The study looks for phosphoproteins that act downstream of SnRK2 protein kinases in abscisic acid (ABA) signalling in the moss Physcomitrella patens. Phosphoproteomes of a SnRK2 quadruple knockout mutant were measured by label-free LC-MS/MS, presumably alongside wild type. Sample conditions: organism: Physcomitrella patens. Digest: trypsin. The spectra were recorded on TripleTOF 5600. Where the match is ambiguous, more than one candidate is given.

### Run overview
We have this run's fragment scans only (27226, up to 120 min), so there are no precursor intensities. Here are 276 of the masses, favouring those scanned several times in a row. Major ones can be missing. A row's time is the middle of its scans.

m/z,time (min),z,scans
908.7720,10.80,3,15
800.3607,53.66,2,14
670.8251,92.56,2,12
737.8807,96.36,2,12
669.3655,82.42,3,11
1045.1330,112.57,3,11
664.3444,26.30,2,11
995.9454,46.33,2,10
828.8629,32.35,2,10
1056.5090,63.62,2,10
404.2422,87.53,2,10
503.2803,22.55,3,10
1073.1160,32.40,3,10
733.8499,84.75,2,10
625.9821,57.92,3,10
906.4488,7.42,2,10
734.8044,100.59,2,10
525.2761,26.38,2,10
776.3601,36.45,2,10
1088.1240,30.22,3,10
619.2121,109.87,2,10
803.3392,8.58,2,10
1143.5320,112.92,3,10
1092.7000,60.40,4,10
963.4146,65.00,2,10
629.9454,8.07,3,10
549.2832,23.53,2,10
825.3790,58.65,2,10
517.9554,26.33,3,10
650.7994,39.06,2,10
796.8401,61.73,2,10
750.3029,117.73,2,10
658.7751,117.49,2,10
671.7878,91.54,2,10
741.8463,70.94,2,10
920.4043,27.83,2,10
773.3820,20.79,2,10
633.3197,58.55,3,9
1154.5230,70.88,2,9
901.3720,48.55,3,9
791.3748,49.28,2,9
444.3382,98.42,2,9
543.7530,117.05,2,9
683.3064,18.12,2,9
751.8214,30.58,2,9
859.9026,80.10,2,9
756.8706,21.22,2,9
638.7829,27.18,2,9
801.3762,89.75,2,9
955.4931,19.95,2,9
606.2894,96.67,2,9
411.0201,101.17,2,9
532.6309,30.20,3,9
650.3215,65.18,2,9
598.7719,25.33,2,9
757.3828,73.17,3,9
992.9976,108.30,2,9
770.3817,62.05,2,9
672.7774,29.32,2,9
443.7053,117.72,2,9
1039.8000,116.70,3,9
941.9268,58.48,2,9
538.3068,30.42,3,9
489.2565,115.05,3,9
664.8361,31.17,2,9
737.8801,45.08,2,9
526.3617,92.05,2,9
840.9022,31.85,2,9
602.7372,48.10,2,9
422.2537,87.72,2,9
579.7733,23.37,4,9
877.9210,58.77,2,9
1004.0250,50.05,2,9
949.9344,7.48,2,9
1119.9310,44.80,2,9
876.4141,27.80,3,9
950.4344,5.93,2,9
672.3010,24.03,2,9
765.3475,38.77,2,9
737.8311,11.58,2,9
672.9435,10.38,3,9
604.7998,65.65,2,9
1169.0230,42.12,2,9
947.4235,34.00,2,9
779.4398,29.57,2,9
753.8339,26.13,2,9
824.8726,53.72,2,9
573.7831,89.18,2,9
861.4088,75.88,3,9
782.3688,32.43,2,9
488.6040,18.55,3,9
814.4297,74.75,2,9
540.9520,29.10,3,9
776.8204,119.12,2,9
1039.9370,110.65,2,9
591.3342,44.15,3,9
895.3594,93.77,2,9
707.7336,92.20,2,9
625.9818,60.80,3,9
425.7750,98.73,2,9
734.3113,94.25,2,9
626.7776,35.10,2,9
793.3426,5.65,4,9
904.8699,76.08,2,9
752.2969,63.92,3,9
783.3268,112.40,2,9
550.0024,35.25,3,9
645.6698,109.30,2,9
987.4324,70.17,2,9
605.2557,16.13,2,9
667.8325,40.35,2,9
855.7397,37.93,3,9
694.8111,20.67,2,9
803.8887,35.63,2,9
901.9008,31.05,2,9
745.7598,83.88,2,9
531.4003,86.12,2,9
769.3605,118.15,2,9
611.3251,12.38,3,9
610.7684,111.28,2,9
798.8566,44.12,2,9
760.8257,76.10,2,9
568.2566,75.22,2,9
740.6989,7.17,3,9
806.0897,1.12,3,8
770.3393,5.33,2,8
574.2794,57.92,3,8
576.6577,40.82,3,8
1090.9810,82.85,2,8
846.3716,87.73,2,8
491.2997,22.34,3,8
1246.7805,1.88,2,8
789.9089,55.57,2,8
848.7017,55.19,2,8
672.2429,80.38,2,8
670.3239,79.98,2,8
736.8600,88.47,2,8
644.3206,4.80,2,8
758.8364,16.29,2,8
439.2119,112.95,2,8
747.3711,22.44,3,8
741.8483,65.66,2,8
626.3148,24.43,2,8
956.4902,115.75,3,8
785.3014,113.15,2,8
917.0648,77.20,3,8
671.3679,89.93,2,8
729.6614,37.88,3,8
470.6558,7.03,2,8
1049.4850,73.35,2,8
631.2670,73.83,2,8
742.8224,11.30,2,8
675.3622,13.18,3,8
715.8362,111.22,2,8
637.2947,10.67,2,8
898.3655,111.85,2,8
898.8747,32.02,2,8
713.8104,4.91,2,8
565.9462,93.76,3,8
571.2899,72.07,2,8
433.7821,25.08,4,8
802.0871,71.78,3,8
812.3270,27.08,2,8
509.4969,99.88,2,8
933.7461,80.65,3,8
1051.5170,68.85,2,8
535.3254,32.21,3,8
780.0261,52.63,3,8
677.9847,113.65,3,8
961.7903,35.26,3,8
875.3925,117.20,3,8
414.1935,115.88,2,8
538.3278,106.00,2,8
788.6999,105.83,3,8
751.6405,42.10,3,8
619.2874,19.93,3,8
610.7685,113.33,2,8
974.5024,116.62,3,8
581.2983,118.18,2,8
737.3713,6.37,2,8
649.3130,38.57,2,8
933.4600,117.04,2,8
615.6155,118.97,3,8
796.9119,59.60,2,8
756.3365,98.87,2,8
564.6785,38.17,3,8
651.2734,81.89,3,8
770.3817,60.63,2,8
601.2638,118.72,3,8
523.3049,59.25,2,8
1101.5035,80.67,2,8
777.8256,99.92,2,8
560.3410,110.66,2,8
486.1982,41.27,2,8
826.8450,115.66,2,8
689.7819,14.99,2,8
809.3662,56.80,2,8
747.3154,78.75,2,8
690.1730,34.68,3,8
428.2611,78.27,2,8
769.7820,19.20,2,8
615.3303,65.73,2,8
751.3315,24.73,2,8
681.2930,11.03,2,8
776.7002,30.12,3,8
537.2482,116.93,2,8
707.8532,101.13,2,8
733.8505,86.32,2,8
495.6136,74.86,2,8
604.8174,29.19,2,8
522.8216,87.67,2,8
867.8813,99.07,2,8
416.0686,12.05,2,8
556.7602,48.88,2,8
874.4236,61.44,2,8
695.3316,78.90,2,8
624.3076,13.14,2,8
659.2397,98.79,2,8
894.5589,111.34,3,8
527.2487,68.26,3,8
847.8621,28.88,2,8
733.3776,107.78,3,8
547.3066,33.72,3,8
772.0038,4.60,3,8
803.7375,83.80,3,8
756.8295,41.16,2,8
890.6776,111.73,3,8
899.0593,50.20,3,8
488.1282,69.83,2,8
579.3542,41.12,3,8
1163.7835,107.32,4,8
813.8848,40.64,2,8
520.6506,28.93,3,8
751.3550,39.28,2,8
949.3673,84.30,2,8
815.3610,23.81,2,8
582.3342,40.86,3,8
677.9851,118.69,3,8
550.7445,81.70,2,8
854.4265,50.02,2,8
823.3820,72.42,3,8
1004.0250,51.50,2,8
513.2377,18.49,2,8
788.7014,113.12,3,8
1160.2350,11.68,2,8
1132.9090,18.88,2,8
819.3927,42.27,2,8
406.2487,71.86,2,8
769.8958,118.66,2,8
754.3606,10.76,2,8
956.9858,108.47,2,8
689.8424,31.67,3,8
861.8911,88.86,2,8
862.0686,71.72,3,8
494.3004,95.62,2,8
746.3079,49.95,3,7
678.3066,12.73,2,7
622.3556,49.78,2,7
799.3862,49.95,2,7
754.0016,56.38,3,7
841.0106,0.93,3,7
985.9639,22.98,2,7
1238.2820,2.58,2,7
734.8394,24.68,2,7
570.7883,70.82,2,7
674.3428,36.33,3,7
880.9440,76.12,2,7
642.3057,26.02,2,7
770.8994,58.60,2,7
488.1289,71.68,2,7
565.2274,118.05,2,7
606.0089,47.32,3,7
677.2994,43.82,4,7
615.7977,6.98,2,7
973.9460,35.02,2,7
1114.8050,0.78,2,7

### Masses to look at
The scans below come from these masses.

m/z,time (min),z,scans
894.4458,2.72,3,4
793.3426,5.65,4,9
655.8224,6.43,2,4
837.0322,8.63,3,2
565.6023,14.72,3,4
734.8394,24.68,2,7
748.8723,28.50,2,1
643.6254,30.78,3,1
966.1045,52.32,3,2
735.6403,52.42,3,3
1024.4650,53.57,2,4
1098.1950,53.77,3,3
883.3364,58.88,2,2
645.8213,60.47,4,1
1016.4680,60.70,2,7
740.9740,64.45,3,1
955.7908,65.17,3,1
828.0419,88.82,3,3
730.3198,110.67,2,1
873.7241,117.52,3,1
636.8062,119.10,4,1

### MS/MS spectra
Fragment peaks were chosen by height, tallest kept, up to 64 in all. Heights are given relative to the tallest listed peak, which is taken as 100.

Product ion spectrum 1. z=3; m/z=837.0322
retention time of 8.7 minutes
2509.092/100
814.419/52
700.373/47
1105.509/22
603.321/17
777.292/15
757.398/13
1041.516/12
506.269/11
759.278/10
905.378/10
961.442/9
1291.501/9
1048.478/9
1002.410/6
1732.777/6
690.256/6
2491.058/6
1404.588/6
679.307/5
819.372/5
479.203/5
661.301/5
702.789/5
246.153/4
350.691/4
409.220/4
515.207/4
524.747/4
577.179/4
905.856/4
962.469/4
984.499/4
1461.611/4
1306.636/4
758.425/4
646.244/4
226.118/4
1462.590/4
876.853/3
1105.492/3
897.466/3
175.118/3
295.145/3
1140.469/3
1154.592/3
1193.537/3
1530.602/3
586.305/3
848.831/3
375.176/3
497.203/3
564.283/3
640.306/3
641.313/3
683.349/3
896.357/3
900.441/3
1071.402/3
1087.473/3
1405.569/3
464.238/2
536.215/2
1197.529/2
ID: S[Phospho]QSGHLSPQSSDLGSM[Oxidation]GGPPPYAR - possible, 50%; else SQS[Phospho]GHLSPQSSDLGSM[Oxidation]GGPPPYAR - possible, 45%
The peaks do not settle the modification site.
Ion assignments (first sequence): [(814.419, "y8"), (700.373, "y6"), (1105.509, "y11"), (603.321, "y5"), (777.292, "b7"), (757.398, "y7"), (506.269, "y4"), (759.278, "b7-H2O"), (961.442, "y9"), (1291.501, "b12"), (1048.478, "y10"), (1002.410, "b9"), (1732.777, "y17"), (690.256, "b6"), (1404.588, "b13"), (679.307, "b7-H3PO4"), (479.203, "b5-H3PO4"), (702.789, "b13(2+)"), (246.153, "y2"), (350.691, "y6(2+)"), (409.220, "y3"), (515.207, "internal PQSSD"), (524.747, "y10(2+)"), (577.179, "b5"), (1461.611, "b14"), (646.244, "b12(2+)"), (226.118, "internal PQ"), (876.853, "b17(2+)"), (175.118, "y1"), (1154.592, "y12-CH4SO"), (1193.537, "b12-H3PO4"), (1530.602, "b15-H2O"), (586.305, "y5-NH3"), (683.349, "y6-NH3"), (896.357, "b18-H2O(2+)"), (536.215, "b10-H2O(2+)")]

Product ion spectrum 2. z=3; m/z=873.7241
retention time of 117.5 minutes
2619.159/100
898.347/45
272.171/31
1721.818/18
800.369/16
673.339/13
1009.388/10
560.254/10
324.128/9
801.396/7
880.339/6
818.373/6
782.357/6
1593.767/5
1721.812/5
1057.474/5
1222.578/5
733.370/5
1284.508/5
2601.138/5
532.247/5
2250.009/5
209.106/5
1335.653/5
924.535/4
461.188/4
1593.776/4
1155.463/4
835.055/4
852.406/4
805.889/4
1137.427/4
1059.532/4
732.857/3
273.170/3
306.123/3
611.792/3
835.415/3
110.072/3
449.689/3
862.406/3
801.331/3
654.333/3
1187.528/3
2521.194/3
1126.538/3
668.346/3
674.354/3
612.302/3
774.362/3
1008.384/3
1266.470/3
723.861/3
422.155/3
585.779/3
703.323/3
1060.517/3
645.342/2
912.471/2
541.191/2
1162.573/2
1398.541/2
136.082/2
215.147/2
ID: HADHVLKEEYLEEQPTC[Carbamidomethyl]ST[Phospho]PR - likely, 75%; else HADHVLKEEYLEEQPTC[Carbamidomethyl]S[Phospho]TPR - unlikely, 15%; else HADHVLKEEYLEEQPT[Phospho]C[Carbamidomethyl]STPR - unlikely, 5%
The peaks do not settle the modification site.
Ion assignments (first sequence): [(2619.159, "p"), (898.347, "y7"), (272.171, "y2"), (800.369, "y7-H3PO4"), (673.339, "b6"), (1009.388, "y8-NH3"), (560.254, "b5"), (324.128, "b3"), (880.339, "y7-H2O"), (1593.767, "b13"), (1721.812, "b14"), (1057.474, "y9-H3PO4"), (1222.578, "b10"), (1284.508, "y10"), (2250.009, "b19-H3PO4"), (209.106, "b2"), (1335.653, "b11"), (461.188, "b4"), (1155.463, "y9"), (852.406, "b14-H2O(2+)"), (1137.427, "y9-H2O"), (1059.532, "b9"), (732.857, "b12(2+)"), (306.123, "b3-H2O"), (611.792, "b10(2+)"), (110.072, "Imm-H"), (668.346, "b11(2+)"), (1008.384, "y8-H2O"), (1266.470, "y10-H2O"), (723.861, "b12-H2O(2+)"), (422.155, "internal EEY"), (703.323, "y6-H3PO4"), (645.342, "a6"), (912.471, "b8-H2O")]

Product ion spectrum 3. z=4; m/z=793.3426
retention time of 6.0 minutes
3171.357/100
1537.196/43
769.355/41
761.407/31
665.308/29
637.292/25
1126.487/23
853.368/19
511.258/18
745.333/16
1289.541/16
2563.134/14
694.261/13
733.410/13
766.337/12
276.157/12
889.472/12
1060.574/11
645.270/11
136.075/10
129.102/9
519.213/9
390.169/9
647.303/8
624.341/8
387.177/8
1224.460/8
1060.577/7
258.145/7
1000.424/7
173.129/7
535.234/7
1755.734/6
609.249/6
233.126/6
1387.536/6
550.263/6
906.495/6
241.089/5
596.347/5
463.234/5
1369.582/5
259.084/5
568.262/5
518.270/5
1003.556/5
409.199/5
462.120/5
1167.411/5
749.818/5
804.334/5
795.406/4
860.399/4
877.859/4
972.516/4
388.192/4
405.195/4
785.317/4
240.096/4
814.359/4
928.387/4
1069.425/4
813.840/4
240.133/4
ID: IGS[Phospho]RDLHQM[Oxidation]C[Carbamidomethyl]GDEQEEEGPLKPYEEK - confident, 99%
Ion assignments: [(761.407, "b7-H3PO4"), (665.308, "y5"), (511.258, "b5-H3PO4"), (276.157, "y2"), (889.472, "b8-H3PO4"), (1060.574, "y9"), (136.075, "Imm-Y"), (129.102, "y1-H2O"), (519.213, "internal PYEE"), (390.169, "internal PYE"), (647.303, "y5-H2O"), (624.341, "b6-H3PO4"), (258.145, "y2-H2O"), (609.249, "b5"), (906.495, "y7"), (568.262, "y4"), (1003.556, "y8"), (877.859, "b15-H3PO4(2+)"), (405.195, "y3"), (240.133, "b3-H3PO4")]

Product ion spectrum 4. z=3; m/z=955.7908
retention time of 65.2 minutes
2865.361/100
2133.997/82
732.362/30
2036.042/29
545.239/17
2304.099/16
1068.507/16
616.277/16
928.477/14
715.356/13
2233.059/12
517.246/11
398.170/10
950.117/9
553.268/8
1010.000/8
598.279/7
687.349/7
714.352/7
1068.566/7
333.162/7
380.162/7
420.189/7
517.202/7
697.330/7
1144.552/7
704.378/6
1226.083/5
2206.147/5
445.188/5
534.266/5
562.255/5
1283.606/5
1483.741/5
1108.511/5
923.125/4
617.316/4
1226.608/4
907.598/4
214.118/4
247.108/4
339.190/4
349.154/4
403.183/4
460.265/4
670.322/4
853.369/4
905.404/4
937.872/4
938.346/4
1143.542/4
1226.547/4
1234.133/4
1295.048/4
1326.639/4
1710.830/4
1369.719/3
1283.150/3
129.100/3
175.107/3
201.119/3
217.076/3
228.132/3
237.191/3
ID: GGVSNFAVPDLSGT[Phospho]NGQGAKPFSHAEIK - possible, 45%; else GGVSNFAVPDLS[Phospho]GTNGQGAKPFSHAEIK - possible, 45%
The peaks do not settle the modification site.
Ion assignments (first sequence): [(2865.361, "p"), (2133.997, "y20"), (732.362, "b8"), (2036.042, "y20-H3PO4"), (545.239, "b6-NH3"), (2304.099, "y22"), (616.277, "b7-NH3"), (928.477, "y8"), (2233.059, "y21"), (398.170, "b5-NH3"), (950.117, "p-NH3(3+)"), (714.352, "b8-H2O"), (420.189, "internal SNFA"), (1144.552, "b12"), (1226.083, "y23(2+)"), (2206.147, "y22-H3PO4"), (534.266, "a6"), (562.255, "b6"), (1483.741, "y14"), (1108.511, "y21-NH3(2+)"), (923.125, "p-H3PO4(3+)"), (214.118, "b3"), (1143.542, "y22-H2O(2+)"), (1234.133, "y24-H3PO4(2+)"), (1326.639, "y25(2+)"), (1710.830, "y17-H3PO4"), (1369.719, "y13"), (129.100, "y1-H2O")]

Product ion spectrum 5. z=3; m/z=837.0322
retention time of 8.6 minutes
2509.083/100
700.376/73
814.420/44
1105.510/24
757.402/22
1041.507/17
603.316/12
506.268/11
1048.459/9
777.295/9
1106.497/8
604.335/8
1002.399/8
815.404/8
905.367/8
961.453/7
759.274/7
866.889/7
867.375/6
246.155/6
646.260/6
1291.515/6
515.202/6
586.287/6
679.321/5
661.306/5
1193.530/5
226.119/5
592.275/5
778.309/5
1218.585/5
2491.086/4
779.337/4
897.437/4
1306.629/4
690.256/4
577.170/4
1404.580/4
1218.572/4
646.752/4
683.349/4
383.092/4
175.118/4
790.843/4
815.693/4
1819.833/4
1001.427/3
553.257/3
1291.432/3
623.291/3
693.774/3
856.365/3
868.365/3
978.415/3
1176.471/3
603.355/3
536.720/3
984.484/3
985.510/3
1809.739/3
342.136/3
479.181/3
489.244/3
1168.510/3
ID: S[Phospho]QSGHLSPQSSDLGSM[Oxidation]GGPPPYAR - likely, 65%; else SQS[Phospho]GHLSPQSSDLGSM[Oxidation]GGPPPYAR - unlikely, 35%
The peaks do not settle the modification site.
Ion assignments (first sequence): [(2509.083, "p"), (700.376, "y6"), (814.420, "y8"), (1105.510, "y11"), (757.402, "y7"), (1041.507, "y11-CH4SO"), (603.316, "y5"), (506.268, "y4"), (777.295, "b7"), (1002.399, "b9"), (905.367, "b18(2+)"), (961.453, "y9"), (759.274, "b7-H2O"), (866.889, "y17(2+)"), (246.155, "y2"), (646.260, "b12(2+)"), (1291.515, "b12"), (586.287, "y5-NH3"), (679.321, "b7-H3PO4"), (1193.530, "b12-H3PO4"), (226.119, "internal PQ"), (592.275, "b6-H3PO4"), (1218.585, "y12"), (690.256, "b6"), (577.170, "b5"), (1404.580, "b13"), (683.349, "y6-NH3"), (383.092, "b3"), (175.118, "y1"), (815.693, "p-CH4SO(3+)"), (1819.833, "y18"), (553.257, "y11(2+)"), (856.365, "b18-H3PO4(2+)"), (1176.471, "b11"), (984.484, "y10-CH4SO"), (1809.739, "b18"), (342.136, "b4-H3PO4"), (489.244, "y4-NH3")]

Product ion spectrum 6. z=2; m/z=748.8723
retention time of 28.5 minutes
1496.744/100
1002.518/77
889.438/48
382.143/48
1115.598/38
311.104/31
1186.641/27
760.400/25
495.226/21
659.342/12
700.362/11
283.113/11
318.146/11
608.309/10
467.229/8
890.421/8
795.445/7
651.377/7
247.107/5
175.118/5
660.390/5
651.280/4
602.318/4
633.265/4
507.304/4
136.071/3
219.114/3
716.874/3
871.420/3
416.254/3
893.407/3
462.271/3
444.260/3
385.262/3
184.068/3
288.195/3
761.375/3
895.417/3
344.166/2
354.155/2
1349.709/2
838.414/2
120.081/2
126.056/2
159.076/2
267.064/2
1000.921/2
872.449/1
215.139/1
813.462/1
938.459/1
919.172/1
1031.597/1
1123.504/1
ID: M[Oxidation]YAIIETGGEQLR - confident, 99%
Ion assignments: [(1496.744, "p"), (1002.518, "y9"), (889.438, "y8"), (382.143, "b3"), (1115.598, "y10"), (311.104, "b2"), (1186.641, "y11"), (760.400, "y7"), (495.226, "b4"), (659.342, "y6"), (283.113, "a2"), (318.146, "b3-CH4SO"), (608.309, "b5"), (467.229, "a4"), (247.107, "b2-CH4SO"), (175.118, "y1"), (602.318, "y5"), (716.874, "p-CH4SO(2+)"), (871.420, "y8-H2O"), (416.254, "y3"), (895.417, "b8"), (354.155, "a3"), (1349.709, "y12"), (838.414, "b7"), (159.076, "internal TG")]

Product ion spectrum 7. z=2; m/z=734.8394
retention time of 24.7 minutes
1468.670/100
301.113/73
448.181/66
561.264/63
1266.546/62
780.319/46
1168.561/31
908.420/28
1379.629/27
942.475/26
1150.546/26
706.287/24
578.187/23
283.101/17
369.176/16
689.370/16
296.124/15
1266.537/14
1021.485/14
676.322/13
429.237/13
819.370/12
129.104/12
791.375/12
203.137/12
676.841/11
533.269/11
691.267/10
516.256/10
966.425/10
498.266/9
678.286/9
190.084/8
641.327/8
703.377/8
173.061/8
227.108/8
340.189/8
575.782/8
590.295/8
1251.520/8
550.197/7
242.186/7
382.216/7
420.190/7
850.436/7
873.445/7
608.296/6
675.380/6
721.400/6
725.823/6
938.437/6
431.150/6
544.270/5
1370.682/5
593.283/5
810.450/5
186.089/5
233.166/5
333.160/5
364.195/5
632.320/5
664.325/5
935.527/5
ID: DGQFIKPSS[Phospho]PEIA - confident, 98%
Ion assignments: [(1468.670, "p"), (301.113, "b3"), (448.181, "b4"), (561.264, "b5"), (780.319, "y7"), (1168.561, "y10"), (908.420, "y8"), (1379.629, "b12"), (942.475, "b9-H3PO4"), (1150.546, "y10-H2O"), (578.187, "internal PSS[Phospho]PE"), (283.101, "b3-H2O"), (689.370, "b6"), (1266.537, "b11"), (1021.485, "y9"), (429.237, "y4"), (203.137, "y2"), (533.269, "a5"), (691.267, "internal PSS[Phospho]PEI"), (641.327, "b12-H3PO4(2+)"), (575.782, "y10-H2O(2+)"), (242.186, "internal IK"), (873.445, "b8"), (725.823, "p-H2O(2+)"), (431.150, "b4-NH3"), (810.450, "y8-H3PO4"), (186.089, "internal GQ")]

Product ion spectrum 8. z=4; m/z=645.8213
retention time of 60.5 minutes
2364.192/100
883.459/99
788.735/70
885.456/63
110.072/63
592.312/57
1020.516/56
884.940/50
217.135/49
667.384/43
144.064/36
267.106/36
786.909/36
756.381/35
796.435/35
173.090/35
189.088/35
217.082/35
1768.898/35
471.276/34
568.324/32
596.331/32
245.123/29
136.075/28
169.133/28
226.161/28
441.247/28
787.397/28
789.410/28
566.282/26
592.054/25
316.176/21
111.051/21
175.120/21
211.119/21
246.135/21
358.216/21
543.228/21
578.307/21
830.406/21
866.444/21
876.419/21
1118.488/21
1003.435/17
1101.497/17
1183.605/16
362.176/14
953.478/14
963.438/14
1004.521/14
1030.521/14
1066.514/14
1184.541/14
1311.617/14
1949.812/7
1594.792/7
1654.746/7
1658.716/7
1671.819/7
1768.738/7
ID: DTPFLTHPVFNQYHSEHELLR - confident, 99%
Ion assignments: [(2364.192, "y19"), (883.459, "y7"), (788.735, "y19(3+)"), (110.072, "Imm-H"), (1020.516, "y8"), (884.940, "y14(2+)"), (667.384, "y5"), (267.106, "internal EH"), (756.381, "y18(3+)"), (796.435, "y6"), (189.088, "a2"), (217.082, "b2"), (1768.898, "y14"), (136.075, "Imm-Y"), (175.120, "y1"), (543.228, "internal NQYH"), (866.444, "y7-NH3"), (876.419, "y14-NH3(2+)"), (1183.605, "y9"), (953.478, "y15(2+)"), (1671.819, "y13")]

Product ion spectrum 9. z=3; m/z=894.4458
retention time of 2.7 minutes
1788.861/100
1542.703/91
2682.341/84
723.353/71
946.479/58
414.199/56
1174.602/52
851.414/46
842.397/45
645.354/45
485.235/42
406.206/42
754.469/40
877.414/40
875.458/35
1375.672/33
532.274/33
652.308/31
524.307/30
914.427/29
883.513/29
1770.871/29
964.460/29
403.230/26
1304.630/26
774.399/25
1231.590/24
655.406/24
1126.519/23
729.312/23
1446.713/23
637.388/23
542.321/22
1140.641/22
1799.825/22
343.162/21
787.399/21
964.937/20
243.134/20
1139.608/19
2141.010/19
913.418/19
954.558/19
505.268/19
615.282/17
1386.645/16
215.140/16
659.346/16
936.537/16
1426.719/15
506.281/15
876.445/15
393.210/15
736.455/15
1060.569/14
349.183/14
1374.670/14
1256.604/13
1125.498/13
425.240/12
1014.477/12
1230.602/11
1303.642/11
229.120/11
ID: ELVSILVEAGQPVSS[Phospho]QLQAM[Oxidation]VGSSR - possible, 60%; else ELVSILVEAGQPVS[Phospho]SQLQAM[Oxidation]VGSSR - unlikely, 35%
The peaks do not settle the modification site.
Ion assignments (first sequence): [(1542.703, "y14"), (723.353, "y7"), (946.479, "y9-H2O"), (851.414, "y8"), (406.206, "y4"), (754.469, "b7"), (652.308, "y6"), (524.307, "b5-H2O"), (883.513, "b8"), (655.406, "b6"), (637.388, "b6-H2O"), (542.321, "b5"), (243.134, "b2"), (1139.608, "b11"), (954.558, "b9"), (505.268, "y5"), (215.140, "a2"), (659.346, "y7-CH4SO"), (936.537, "b9-H2O"), (736.455, "b7-H2O"), (349.183, "y3")]

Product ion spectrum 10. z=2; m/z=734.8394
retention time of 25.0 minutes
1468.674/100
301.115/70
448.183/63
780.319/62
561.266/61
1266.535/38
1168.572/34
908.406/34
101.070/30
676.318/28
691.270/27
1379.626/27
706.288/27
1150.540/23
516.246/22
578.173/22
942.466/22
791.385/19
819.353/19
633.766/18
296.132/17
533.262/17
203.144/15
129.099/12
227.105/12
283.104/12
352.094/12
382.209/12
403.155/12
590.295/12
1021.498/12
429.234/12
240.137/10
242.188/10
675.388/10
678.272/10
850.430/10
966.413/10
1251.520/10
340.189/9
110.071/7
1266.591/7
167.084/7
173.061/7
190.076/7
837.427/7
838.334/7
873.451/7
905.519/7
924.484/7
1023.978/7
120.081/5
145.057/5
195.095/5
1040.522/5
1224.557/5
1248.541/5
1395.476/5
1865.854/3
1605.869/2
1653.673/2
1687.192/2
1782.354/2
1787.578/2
Same precursor as scan 7 and at about the same time. Shared peaks include scan 7's b8, b11, b12, y4, y7, y8, y9 and y10.
ID: DGQFIKPSS[Phospho]PEIA - confident, 98%
Ion assignments: [(1468.674, "p"), (301.115, "b3"), (448.183, "b4"), (780.319, "y7"), (561.266, "b5"), (1266.535, "b11"), (1168.572, "y10"), (908.406, "y8"), (101.070, "Imm-Q"), (691.270, "internal PSS[Phospho]PEI"), (1379.626, "b12"), (1150.540, "y10-H2O"), (942.466, "b9-H3PO4"), (633.766, "b11(2+)"), (283.104, "b3-H2O"), (1021.498, "y9"), (429.234, "y4"), (242.188, "internal IK"), (340.189, "internal PEI"), (873.451, "b8"), (120.081, "Imm-F"), (1248.541, "b11-H2O")]

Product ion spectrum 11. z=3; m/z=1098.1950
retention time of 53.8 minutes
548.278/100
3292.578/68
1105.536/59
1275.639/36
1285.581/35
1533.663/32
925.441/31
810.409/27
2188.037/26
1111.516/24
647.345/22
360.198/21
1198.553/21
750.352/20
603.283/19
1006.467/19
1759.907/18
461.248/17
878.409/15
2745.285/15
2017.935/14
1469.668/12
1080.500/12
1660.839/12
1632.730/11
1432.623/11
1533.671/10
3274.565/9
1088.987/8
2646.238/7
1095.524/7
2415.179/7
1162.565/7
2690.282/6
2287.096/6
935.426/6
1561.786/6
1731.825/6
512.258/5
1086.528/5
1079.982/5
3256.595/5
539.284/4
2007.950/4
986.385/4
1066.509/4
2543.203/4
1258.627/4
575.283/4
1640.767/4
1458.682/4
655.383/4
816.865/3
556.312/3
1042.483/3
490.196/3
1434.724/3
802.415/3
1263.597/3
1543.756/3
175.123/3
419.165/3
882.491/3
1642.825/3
ID: GM[Oxidation]VDALFQGAVGLGTQVVTM[Oxidation]SSWDYVSTGQR - confident, 99%
Ion assignments: [(548.278, "y5"), (3292.578, "p"), (1105.536, "b11"), (1275.639, "b13"), (1285.581, "y11"), (1533.663, "y13"), (925.441, "y8"), (810.409, "y7"), (2188.037, "y20"), (1111.516, "y9"), (647.345, "y6"), (360.198, "y3"), (1198.553, "y10"), (750.352, "b7"), (603.283, "b6"), (1006.467, "b10"), (1759.907, "b18"), (461.248, "y4"), (878.409, "b8"), (2745.285, "b26"), (2017.935, "y18"), (1469.668, "y13-CH4SO"), (1660.839, "b17"), (1632.730, "y14"), (1432.623, "y12"), (2646.238, "b25"), (2415.179, "y23"), (1162.565, "b12"), (2690.282, "y25"), (2287.096, "y21"), (935.426, "b9"), (1561.786, "b16"), (1731.825, "y15"), (539.284, "b6-CH4SO"), (2543.203, "y24"), (1258.627, "b13-NH3"), (575.283, "a6"), (816.865, "y14(2+)"), (490.196, "b5"), (1263.597, "y24-NH3(2+)"), (1543.756, "b16-H2O"), (419.165, "b4"), (1642.825, "b17-H2O")]

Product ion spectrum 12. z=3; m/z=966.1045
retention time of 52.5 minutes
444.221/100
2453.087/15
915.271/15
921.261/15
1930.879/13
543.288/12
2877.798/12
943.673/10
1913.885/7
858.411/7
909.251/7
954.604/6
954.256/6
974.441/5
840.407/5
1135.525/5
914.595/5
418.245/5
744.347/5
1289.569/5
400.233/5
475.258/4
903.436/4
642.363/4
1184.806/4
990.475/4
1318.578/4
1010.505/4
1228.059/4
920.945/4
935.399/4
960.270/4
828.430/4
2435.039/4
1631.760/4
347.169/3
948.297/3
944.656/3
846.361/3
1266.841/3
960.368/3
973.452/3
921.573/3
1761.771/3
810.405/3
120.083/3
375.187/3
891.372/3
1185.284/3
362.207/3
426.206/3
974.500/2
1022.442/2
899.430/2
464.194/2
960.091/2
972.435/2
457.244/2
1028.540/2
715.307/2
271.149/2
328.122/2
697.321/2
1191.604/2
ID: TTDC[Carbamidomethyl]TGGILSIQTDQGEEANM[Dioxidation]VVPGDR - possible, 40%
Ion assignments: [(444.221, "y4"), (2453.087, "b23"), (543.288, "y5"), (642.363, "y6"), (990.475, "y9"), (2435.039, "b23-H2O"), (347.169, "y3"), (973.452, "y9-NH3"), (426.206, "y4-H2O"), (960.091, "p-H2O(3+)")]

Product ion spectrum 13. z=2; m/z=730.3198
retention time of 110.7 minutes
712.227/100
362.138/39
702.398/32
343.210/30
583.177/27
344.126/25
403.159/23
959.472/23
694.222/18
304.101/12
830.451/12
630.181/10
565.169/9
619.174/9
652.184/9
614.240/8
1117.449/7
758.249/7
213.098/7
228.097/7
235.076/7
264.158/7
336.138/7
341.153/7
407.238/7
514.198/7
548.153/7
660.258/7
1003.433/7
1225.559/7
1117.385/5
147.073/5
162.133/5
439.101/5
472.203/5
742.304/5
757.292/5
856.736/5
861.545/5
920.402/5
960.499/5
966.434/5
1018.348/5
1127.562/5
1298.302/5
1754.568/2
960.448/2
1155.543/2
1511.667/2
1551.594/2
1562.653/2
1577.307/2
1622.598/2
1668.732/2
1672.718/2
ID: SM[Oxidation]S[Phospho]VEQPYVPAR - confident, 98%
Ion assignments: [(702.398, "y6"), (343.210, "y3"), (403.159, "b4-H3PO4"), (304.101, "b3-H3PO4"), (830.451, "y7"), (630.181, "b5"), (1117.449, "b9"), (758.249, "b6"), (235.076, "b2"), (660.258, "b6-H3PO4"), (1225.559, "y10"), (1018.348, "b8"), (1127.562, "y10-H3PO4")]

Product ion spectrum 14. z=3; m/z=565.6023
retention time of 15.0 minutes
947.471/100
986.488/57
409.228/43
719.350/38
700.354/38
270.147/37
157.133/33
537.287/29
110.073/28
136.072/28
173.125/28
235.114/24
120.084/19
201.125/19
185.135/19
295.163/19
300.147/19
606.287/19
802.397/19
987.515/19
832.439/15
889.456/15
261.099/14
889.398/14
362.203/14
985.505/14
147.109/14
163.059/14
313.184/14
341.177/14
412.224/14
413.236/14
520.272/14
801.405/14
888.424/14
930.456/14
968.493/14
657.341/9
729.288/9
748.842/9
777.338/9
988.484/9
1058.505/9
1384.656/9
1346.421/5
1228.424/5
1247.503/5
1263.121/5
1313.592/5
ID: SIS[Phospho]LSAAPSTYQPHR - likely, 65%; else SISLS[Phospho]AAPSTYQPHR - unlikely, 20%; else S[Phospho]ISLSAAPSTYQPHR - unlikely, 10%
The peaks do not settle the modification site.
Ion assignments (first sequence): [(409.228, "y3"), (700.354, "y5"), (270.147, "b3-H3PO4"), (537.287, "y4"), (110.073, "Imm-H"), (173.125, "a2"), (201.125, "b2"), (520.272, "y4-NH3"), (801.405, "y6"), (888.424, "y7")]

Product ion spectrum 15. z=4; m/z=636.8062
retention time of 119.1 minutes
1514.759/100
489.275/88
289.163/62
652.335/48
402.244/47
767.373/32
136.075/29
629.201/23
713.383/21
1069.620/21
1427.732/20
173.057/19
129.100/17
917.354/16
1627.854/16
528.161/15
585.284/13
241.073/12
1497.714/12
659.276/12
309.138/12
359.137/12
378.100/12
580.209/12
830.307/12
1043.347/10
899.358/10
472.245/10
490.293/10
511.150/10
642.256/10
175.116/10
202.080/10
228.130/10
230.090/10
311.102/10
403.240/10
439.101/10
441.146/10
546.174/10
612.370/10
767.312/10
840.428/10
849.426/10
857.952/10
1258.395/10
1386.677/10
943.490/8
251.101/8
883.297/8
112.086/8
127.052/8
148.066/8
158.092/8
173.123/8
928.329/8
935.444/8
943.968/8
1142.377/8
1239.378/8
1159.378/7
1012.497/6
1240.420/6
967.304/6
ID: DGGDSNLGNSLSNEDLSRPSERPK - probable, 90%
Ion assignments: [(1514.759, "y13"), (713.383, "y6"), (1069.620, "y9"), (1427.732, "y12"), (173.057, "b2"), (917.354, "b10"), (1627.854, "y14"), (528.161, "b6-H2O"), (1497.714, "y13-NH3"), (659.276, "b7"), (899.358, "b10-H2O"), (202.080, "a3"), (546.174, "b6"), (849.426, "y15-NH3(2+)"), (857.952, "y15(2+)"), (943.490, "y17(2+)")]

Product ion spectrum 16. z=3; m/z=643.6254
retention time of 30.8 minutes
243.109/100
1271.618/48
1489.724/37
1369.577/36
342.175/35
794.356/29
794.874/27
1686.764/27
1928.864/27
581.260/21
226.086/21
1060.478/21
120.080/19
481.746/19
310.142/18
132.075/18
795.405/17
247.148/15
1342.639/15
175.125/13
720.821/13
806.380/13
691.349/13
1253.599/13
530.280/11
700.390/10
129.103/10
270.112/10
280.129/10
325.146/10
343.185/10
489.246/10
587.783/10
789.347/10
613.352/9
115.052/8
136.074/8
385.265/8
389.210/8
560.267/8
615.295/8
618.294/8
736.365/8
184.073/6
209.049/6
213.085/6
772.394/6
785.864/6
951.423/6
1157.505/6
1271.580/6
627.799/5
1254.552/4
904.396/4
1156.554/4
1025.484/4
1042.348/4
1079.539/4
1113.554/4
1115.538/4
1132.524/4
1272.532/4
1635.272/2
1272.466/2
ID: NQVFAPPDGVDGSS[Phospho]FRR - possible, 60%; else NQVFAPPDGVDGS[Phospho]SFRR - unlikely, 35%
The peaks do not settle the modification site.
Ion assignments (first sequence): [(243.109, "b2"), (1271.618, "y12-H3PO4"), (1489.724, "y14-H3PO4"), (1369.577, "y12"), (342.175, "b3"), (794.356, "y14(2+)"), (1686.764, "y15"), (1928.864, "p"), (581.260, "internal PPDGVD"), (226.086, "b2-NH3"), (1060.478, "y9"), (120.080, "Imm-F"), (481.746, "y9-H3PO4(2+)"), (310.142, "internal PPD"), (1342.639, "y13-H3PO4"), (720.821, "y13(2+)"), (806.380, "y7-H3PO4"), (325.146, "b3-NH3"), (489.246, "b4"), (587.783, "y11-H3PO4(2+)"), (789.347, "y6"), (736.365, "b7-H2O"), (1272.532, "y11")]

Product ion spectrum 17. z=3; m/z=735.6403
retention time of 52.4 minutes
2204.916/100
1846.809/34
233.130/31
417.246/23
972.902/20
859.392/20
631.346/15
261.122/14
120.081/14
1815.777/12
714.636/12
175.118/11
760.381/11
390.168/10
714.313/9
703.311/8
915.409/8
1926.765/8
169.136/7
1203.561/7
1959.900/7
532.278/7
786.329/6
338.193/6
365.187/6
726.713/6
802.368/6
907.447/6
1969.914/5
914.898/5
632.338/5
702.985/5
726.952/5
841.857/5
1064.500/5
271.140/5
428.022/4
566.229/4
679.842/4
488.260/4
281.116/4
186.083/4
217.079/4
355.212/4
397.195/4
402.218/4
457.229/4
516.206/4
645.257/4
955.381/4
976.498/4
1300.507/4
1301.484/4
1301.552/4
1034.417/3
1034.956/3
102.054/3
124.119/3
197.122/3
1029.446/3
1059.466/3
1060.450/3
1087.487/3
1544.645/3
ID: M[Oxidation]LEDEDRPES[Phospho]FEVDLER - confident, 99%
Ion assignments: [(1846.809, "y15-H3PO4"), (233.130, "a2"), (417.246, "y3"), (972.902, "y15(2+)"), (859.392, "y14-H3PO4(2+)"), (631.346, "y5"), (261.122, "b2"), (120.081, "Imm-F"), (1815.777, "y14"), (175.118, "y1"), (760.381, "y6"), (390.168, "b3"), (1926.765, "y15-H2O"), (1959.900, "y16-H3PO4"), (532.278, "y4"), (786.329, "y12(2+)"), (907.447, "y7"), (702.985, "p-H3PO4(3+)"), (841.857, "y13-H2O(2+)"), (566.229, "b9(2+)"), (679.842, "y11-H3PO4(2+)"), (457.229, "internal EVDL"), (516.206, "internal DEDR"), (102.054, "Imm-E"), (1029.446, "y16(2+)")]

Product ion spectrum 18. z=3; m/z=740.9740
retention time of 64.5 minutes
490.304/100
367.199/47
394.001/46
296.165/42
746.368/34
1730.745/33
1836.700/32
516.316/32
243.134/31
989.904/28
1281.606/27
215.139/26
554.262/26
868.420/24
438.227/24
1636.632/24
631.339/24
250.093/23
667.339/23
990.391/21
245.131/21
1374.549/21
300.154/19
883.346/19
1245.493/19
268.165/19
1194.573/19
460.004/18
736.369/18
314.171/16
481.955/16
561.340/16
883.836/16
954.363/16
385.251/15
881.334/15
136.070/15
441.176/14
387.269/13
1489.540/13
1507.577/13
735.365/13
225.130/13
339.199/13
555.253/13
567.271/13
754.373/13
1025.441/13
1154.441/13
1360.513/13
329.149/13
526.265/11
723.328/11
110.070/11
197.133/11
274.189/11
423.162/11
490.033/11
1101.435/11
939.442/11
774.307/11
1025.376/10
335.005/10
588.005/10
ID: ELAAAEFDGYC[Glutathione]DDELVR - probable, 90%
Ion assignments: [(367.199, "b4-H2O"), (296.165, "b3-H2O"), (746.368, "y6"), (1836.700, "y13"), (516.316, "y4"), (243.134, "b2"), (989.904, "y15(2+)"), (215.139, "a2"), (438.227, "b5-H2O"), (1636.632, "y11"), (631.339, "y5"), (1374.549, "y9"), (883.346, "y12(2+)"), (314.171, "b3"), (954.363, "y14(2+)"), (387.269, "y3"), (1489.540, "y10"), (567.271, "b6-H2O"), (1154.441, "y7"), (274.189, "y2")]

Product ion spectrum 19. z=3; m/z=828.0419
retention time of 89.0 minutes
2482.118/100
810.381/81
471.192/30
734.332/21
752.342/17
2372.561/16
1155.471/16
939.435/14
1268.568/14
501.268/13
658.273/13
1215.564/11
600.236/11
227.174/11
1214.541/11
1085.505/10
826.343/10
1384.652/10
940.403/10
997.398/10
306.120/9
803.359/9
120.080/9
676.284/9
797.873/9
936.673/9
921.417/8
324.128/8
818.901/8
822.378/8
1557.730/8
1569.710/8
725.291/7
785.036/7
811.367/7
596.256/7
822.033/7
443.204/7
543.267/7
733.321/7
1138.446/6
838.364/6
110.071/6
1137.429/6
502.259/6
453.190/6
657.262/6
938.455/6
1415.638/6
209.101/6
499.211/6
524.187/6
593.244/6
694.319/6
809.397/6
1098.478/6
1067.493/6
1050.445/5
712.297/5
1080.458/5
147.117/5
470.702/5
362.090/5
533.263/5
ID: HADFPGSNNGTGLFQTIC[Glutathione]GLK - probable, 85%
Ion assignments: [(471.192, "b4"), (1155.471, "b12"), (939.435, "y6"), (1268.568, "b13"), (1214.541, "y8"), (826.343, "b8"), (1384.652, "y10"), (940.403, "b9"), (997.398, "b10"), (306.120, "b3-H2O"), (120.080, "Imm-F"), (921.417, "y6-H2O"), (324.128, "b3"), (822.378, "p-NH3(3+)"), (725.291, "y4"), (822.033, "p-H2O(3+)"), (443.204, "a4"), (1138.446, "b12-NH3"), (838.364, "y5"), (110.071, "Imm-H"), (453.190, "b4-H2O"), (1415.638, "b14"), (209.101, "b2"), (499.211, "b10(2+)"), (1098.478, "b11"), (1067.493, "y7"), (1050.445, "y7-NH3"), (712.297, "b7"), (1080.458, "b11-H2O"), (470.702, "b9(2+)")]

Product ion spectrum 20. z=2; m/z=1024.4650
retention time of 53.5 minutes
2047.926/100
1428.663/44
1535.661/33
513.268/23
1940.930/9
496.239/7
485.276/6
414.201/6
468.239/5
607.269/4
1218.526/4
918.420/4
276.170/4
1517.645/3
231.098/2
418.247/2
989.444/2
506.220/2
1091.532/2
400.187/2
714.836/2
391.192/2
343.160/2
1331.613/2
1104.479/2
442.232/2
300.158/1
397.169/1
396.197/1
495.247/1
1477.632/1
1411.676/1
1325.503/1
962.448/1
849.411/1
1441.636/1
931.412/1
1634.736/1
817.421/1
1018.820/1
ID: ADLNVP[Oxidation]LNDAC[Carbamidomethyl]EITDDTR - unlikely, 35%
Ion assignments: [(2047.926, "p"), (1535.661, "y13"), (513.268, "b5"), (496.239, "b5-NH3"), (485.276, "a5"), (414.201, "b4"), (607.269, "y5"), (276.170, "y2"), (1517.645, "y13-H2O"), (506.220, "y4"), (391.192, "y3"), (343.160, "internal DLN"), (442.232, "internal DLNV"), (300.158, "b3"), (397.169, "b4-NH3"), (495.247, "b5-H2O"), (849.411, "y7"), (1441.636, "b13"), (1634.736, "y14")]

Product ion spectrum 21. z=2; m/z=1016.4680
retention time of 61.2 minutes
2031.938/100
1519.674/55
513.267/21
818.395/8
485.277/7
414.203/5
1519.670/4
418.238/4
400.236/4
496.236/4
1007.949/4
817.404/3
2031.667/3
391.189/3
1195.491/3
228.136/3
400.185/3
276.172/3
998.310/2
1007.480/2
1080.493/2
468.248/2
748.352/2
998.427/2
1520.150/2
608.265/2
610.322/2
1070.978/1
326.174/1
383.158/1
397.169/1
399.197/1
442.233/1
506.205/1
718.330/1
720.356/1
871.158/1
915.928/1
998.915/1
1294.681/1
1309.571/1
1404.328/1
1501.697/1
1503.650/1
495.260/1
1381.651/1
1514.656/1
ID: ADLNVPLNDAC[Carbamidomethyl]EITDDTR - probable, 90%
Ion assignments: [(2031.938, "p"), (513.267, "b5"), (414.203, "b4"), (1519.670, "y13"), (496.236, "b5-NH3"), (1007.949, "p-NH3(2+)"), (391.189, "y3"), (1195.491, "y10"), (610.322, "b6"), (397.169, "b4-NH3"), (720.356, "y6"), (495.260, "b5-H2O")]

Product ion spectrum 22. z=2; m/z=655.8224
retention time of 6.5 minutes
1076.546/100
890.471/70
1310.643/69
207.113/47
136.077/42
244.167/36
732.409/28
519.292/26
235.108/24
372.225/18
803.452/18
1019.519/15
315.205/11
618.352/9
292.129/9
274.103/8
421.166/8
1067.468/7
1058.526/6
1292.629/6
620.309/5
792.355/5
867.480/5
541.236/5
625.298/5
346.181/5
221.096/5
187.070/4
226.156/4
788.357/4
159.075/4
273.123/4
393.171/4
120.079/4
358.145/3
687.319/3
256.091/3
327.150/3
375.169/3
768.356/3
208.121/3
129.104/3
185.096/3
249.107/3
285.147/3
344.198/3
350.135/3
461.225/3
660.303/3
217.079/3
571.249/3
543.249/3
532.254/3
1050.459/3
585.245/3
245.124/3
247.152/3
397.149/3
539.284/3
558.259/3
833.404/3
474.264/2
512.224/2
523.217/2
ID: AYGESANVFGAPK - confident, 99%
Ion assignments: [(1076.546, "y11"), (890.471, "y9"), (1310.643, "p"), (207.113, "a2"), (136.077, "Imm-Y"), (244.167, "y2"), (732.409, "y7"), (519.292, "y5"), (235.108, "b2"), (372.225, "y4"), (803.452, "y8"), (1019.519, "y10"), (315.205, "y3"), (618.352, "y6"), (292.129, "b3"), (274.103, "internal GES"), (421.166, "b4"), (1067.468, "b11"), (1058.526, "y11-H2O"), (620.309, "y12(2+)"), (792.355, "b8"), (187.070, "internal GE"), (226.156, "y2-H2O"), (159.075, "internal SA"), (120.079, "Imm-F"), (129.104, "y1-H2O"), (350.135, "internal YGE"), (1050.459, "b11-NH3")]

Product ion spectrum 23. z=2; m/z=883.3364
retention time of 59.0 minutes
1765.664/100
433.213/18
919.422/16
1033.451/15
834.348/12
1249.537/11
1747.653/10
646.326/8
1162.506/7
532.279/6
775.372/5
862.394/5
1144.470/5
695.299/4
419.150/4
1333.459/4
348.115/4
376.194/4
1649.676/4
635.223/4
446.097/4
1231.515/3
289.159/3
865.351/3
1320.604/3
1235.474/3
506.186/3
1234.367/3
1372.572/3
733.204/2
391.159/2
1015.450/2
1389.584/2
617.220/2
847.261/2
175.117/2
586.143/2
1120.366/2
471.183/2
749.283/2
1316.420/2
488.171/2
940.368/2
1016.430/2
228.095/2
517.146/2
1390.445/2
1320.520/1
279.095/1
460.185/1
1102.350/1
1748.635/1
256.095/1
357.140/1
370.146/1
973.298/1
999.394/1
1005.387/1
ID: YDS[Phospho]ASENGSENVGSNR - confident, 99%
Ion assignments: [(1765.664, "p"), (433.213, "y4"), (919.422, "y9"), (1033.451, "y10"), (834.348, "p-H3PO4(2+)"), (1249.537, "y12"), (646.326, "y6"), (1162.506, "y11"), (532.279, "y5"), (775.372, "y7"), (862.394, "y8"), (695.299, "y14-H3PO4(2+)"), (419.150, "b4-H3PO4"), (1333.459, "b12"), (348.115, "b3-H3PO4"), (376.194, "y3"), (635.223, "b6-H3PO4"), (446.097, "b3"), (1231.515, "y12-H2O"), (289.159, "y2"), (1235.474, "b12-H3PO4"), (506.186, "b5-H3PO4"), (1234.367, "b11"), (733.204, "b6"), (1015.450, "y10-H2O"), (1389.584, "y14-H3PO4"), (847.261, "b7"), (175.117, "y1"), (586.143, "b5-H2O"), (1120.366, "b10"), (749.283, "b7-H3PO4"), (1316.420, "b12-NH3"), (1016.430, "y10-NH3"), (279.095, "b2"), (1102.350, "b10-H2O"), (973.298, "b9-H2O")]

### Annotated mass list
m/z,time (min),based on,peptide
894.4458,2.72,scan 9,ELVSILVEAGQPVSS[Phospho]QLQAM[Oxidation]VGSSR (site uncertain)
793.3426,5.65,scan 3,IGS[Phospho]RDLHQM[Oxidation]C[Carbamidomethyl]GDEQEEEGPLKPYEEK
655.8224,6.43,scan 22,AYGESANVFGAPK
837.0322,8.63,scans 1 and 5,S[Phospho]QSGHLSPQSSDLGSM[Oxidation]GGPPPYAR (site uncertain)
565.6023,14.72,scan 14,SIS[Phospho]LSAAPSTYQPHR (site uncertain)
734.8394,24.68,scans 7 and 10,DGQFIKPSS[Phospho]PEIA
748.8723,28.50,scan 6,M[Oxidation]YAIIETGGEQLR
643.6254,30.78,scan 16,NQVFAPPDGVDGSS[Phospho]FRR (site uncertain)
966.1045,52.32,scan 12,TTDC[Carbamidomethyl]TGGILSIQTDQGEEANM[Dioxidation]VVPGDR (only a guess)
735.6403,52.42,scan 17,M[Oxidation]LEDEDRPES[Phospho]FEVDLER
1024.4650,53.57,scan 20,ADLNVP[Oxidation]LNDAC[Carbamidomethyl]EITDDTR (only a guess)
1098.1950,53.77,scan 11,GM[Oxidation]VDALFQGAVGLGTQVVTM[Oxidation]SSWDYVSTGQR
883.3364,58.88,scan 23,YDS[Phospho]ASENGSENVGSNR
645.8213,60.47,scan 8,DTPFLTHPVFNQYHSEHELLR
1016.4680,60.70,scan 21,ADLNVPLNDAC[Carbamidomethyl]EITDDTR
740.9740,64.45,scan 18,ELAAAEFDGYC[Glutathione]DDELVR
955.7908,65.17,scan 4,GGVSNFAVPDLSGT[Phospho]NGQGAKPFSHAEIK (site uncertain)
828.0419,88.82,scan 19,HADFPGSNNGTGLFQTIC[Glutathione]GLK
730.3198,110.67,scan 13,SM[Oxidation]S[Phospho]VEQPYVPAR
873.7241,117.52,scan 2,HADHVLKEEYLEEQPTC[Carbamidomethyl]ST[Phospho]PR (site uncertain)
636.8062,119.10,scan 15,DGGDSNLGNSLSNEDLSRPSERPK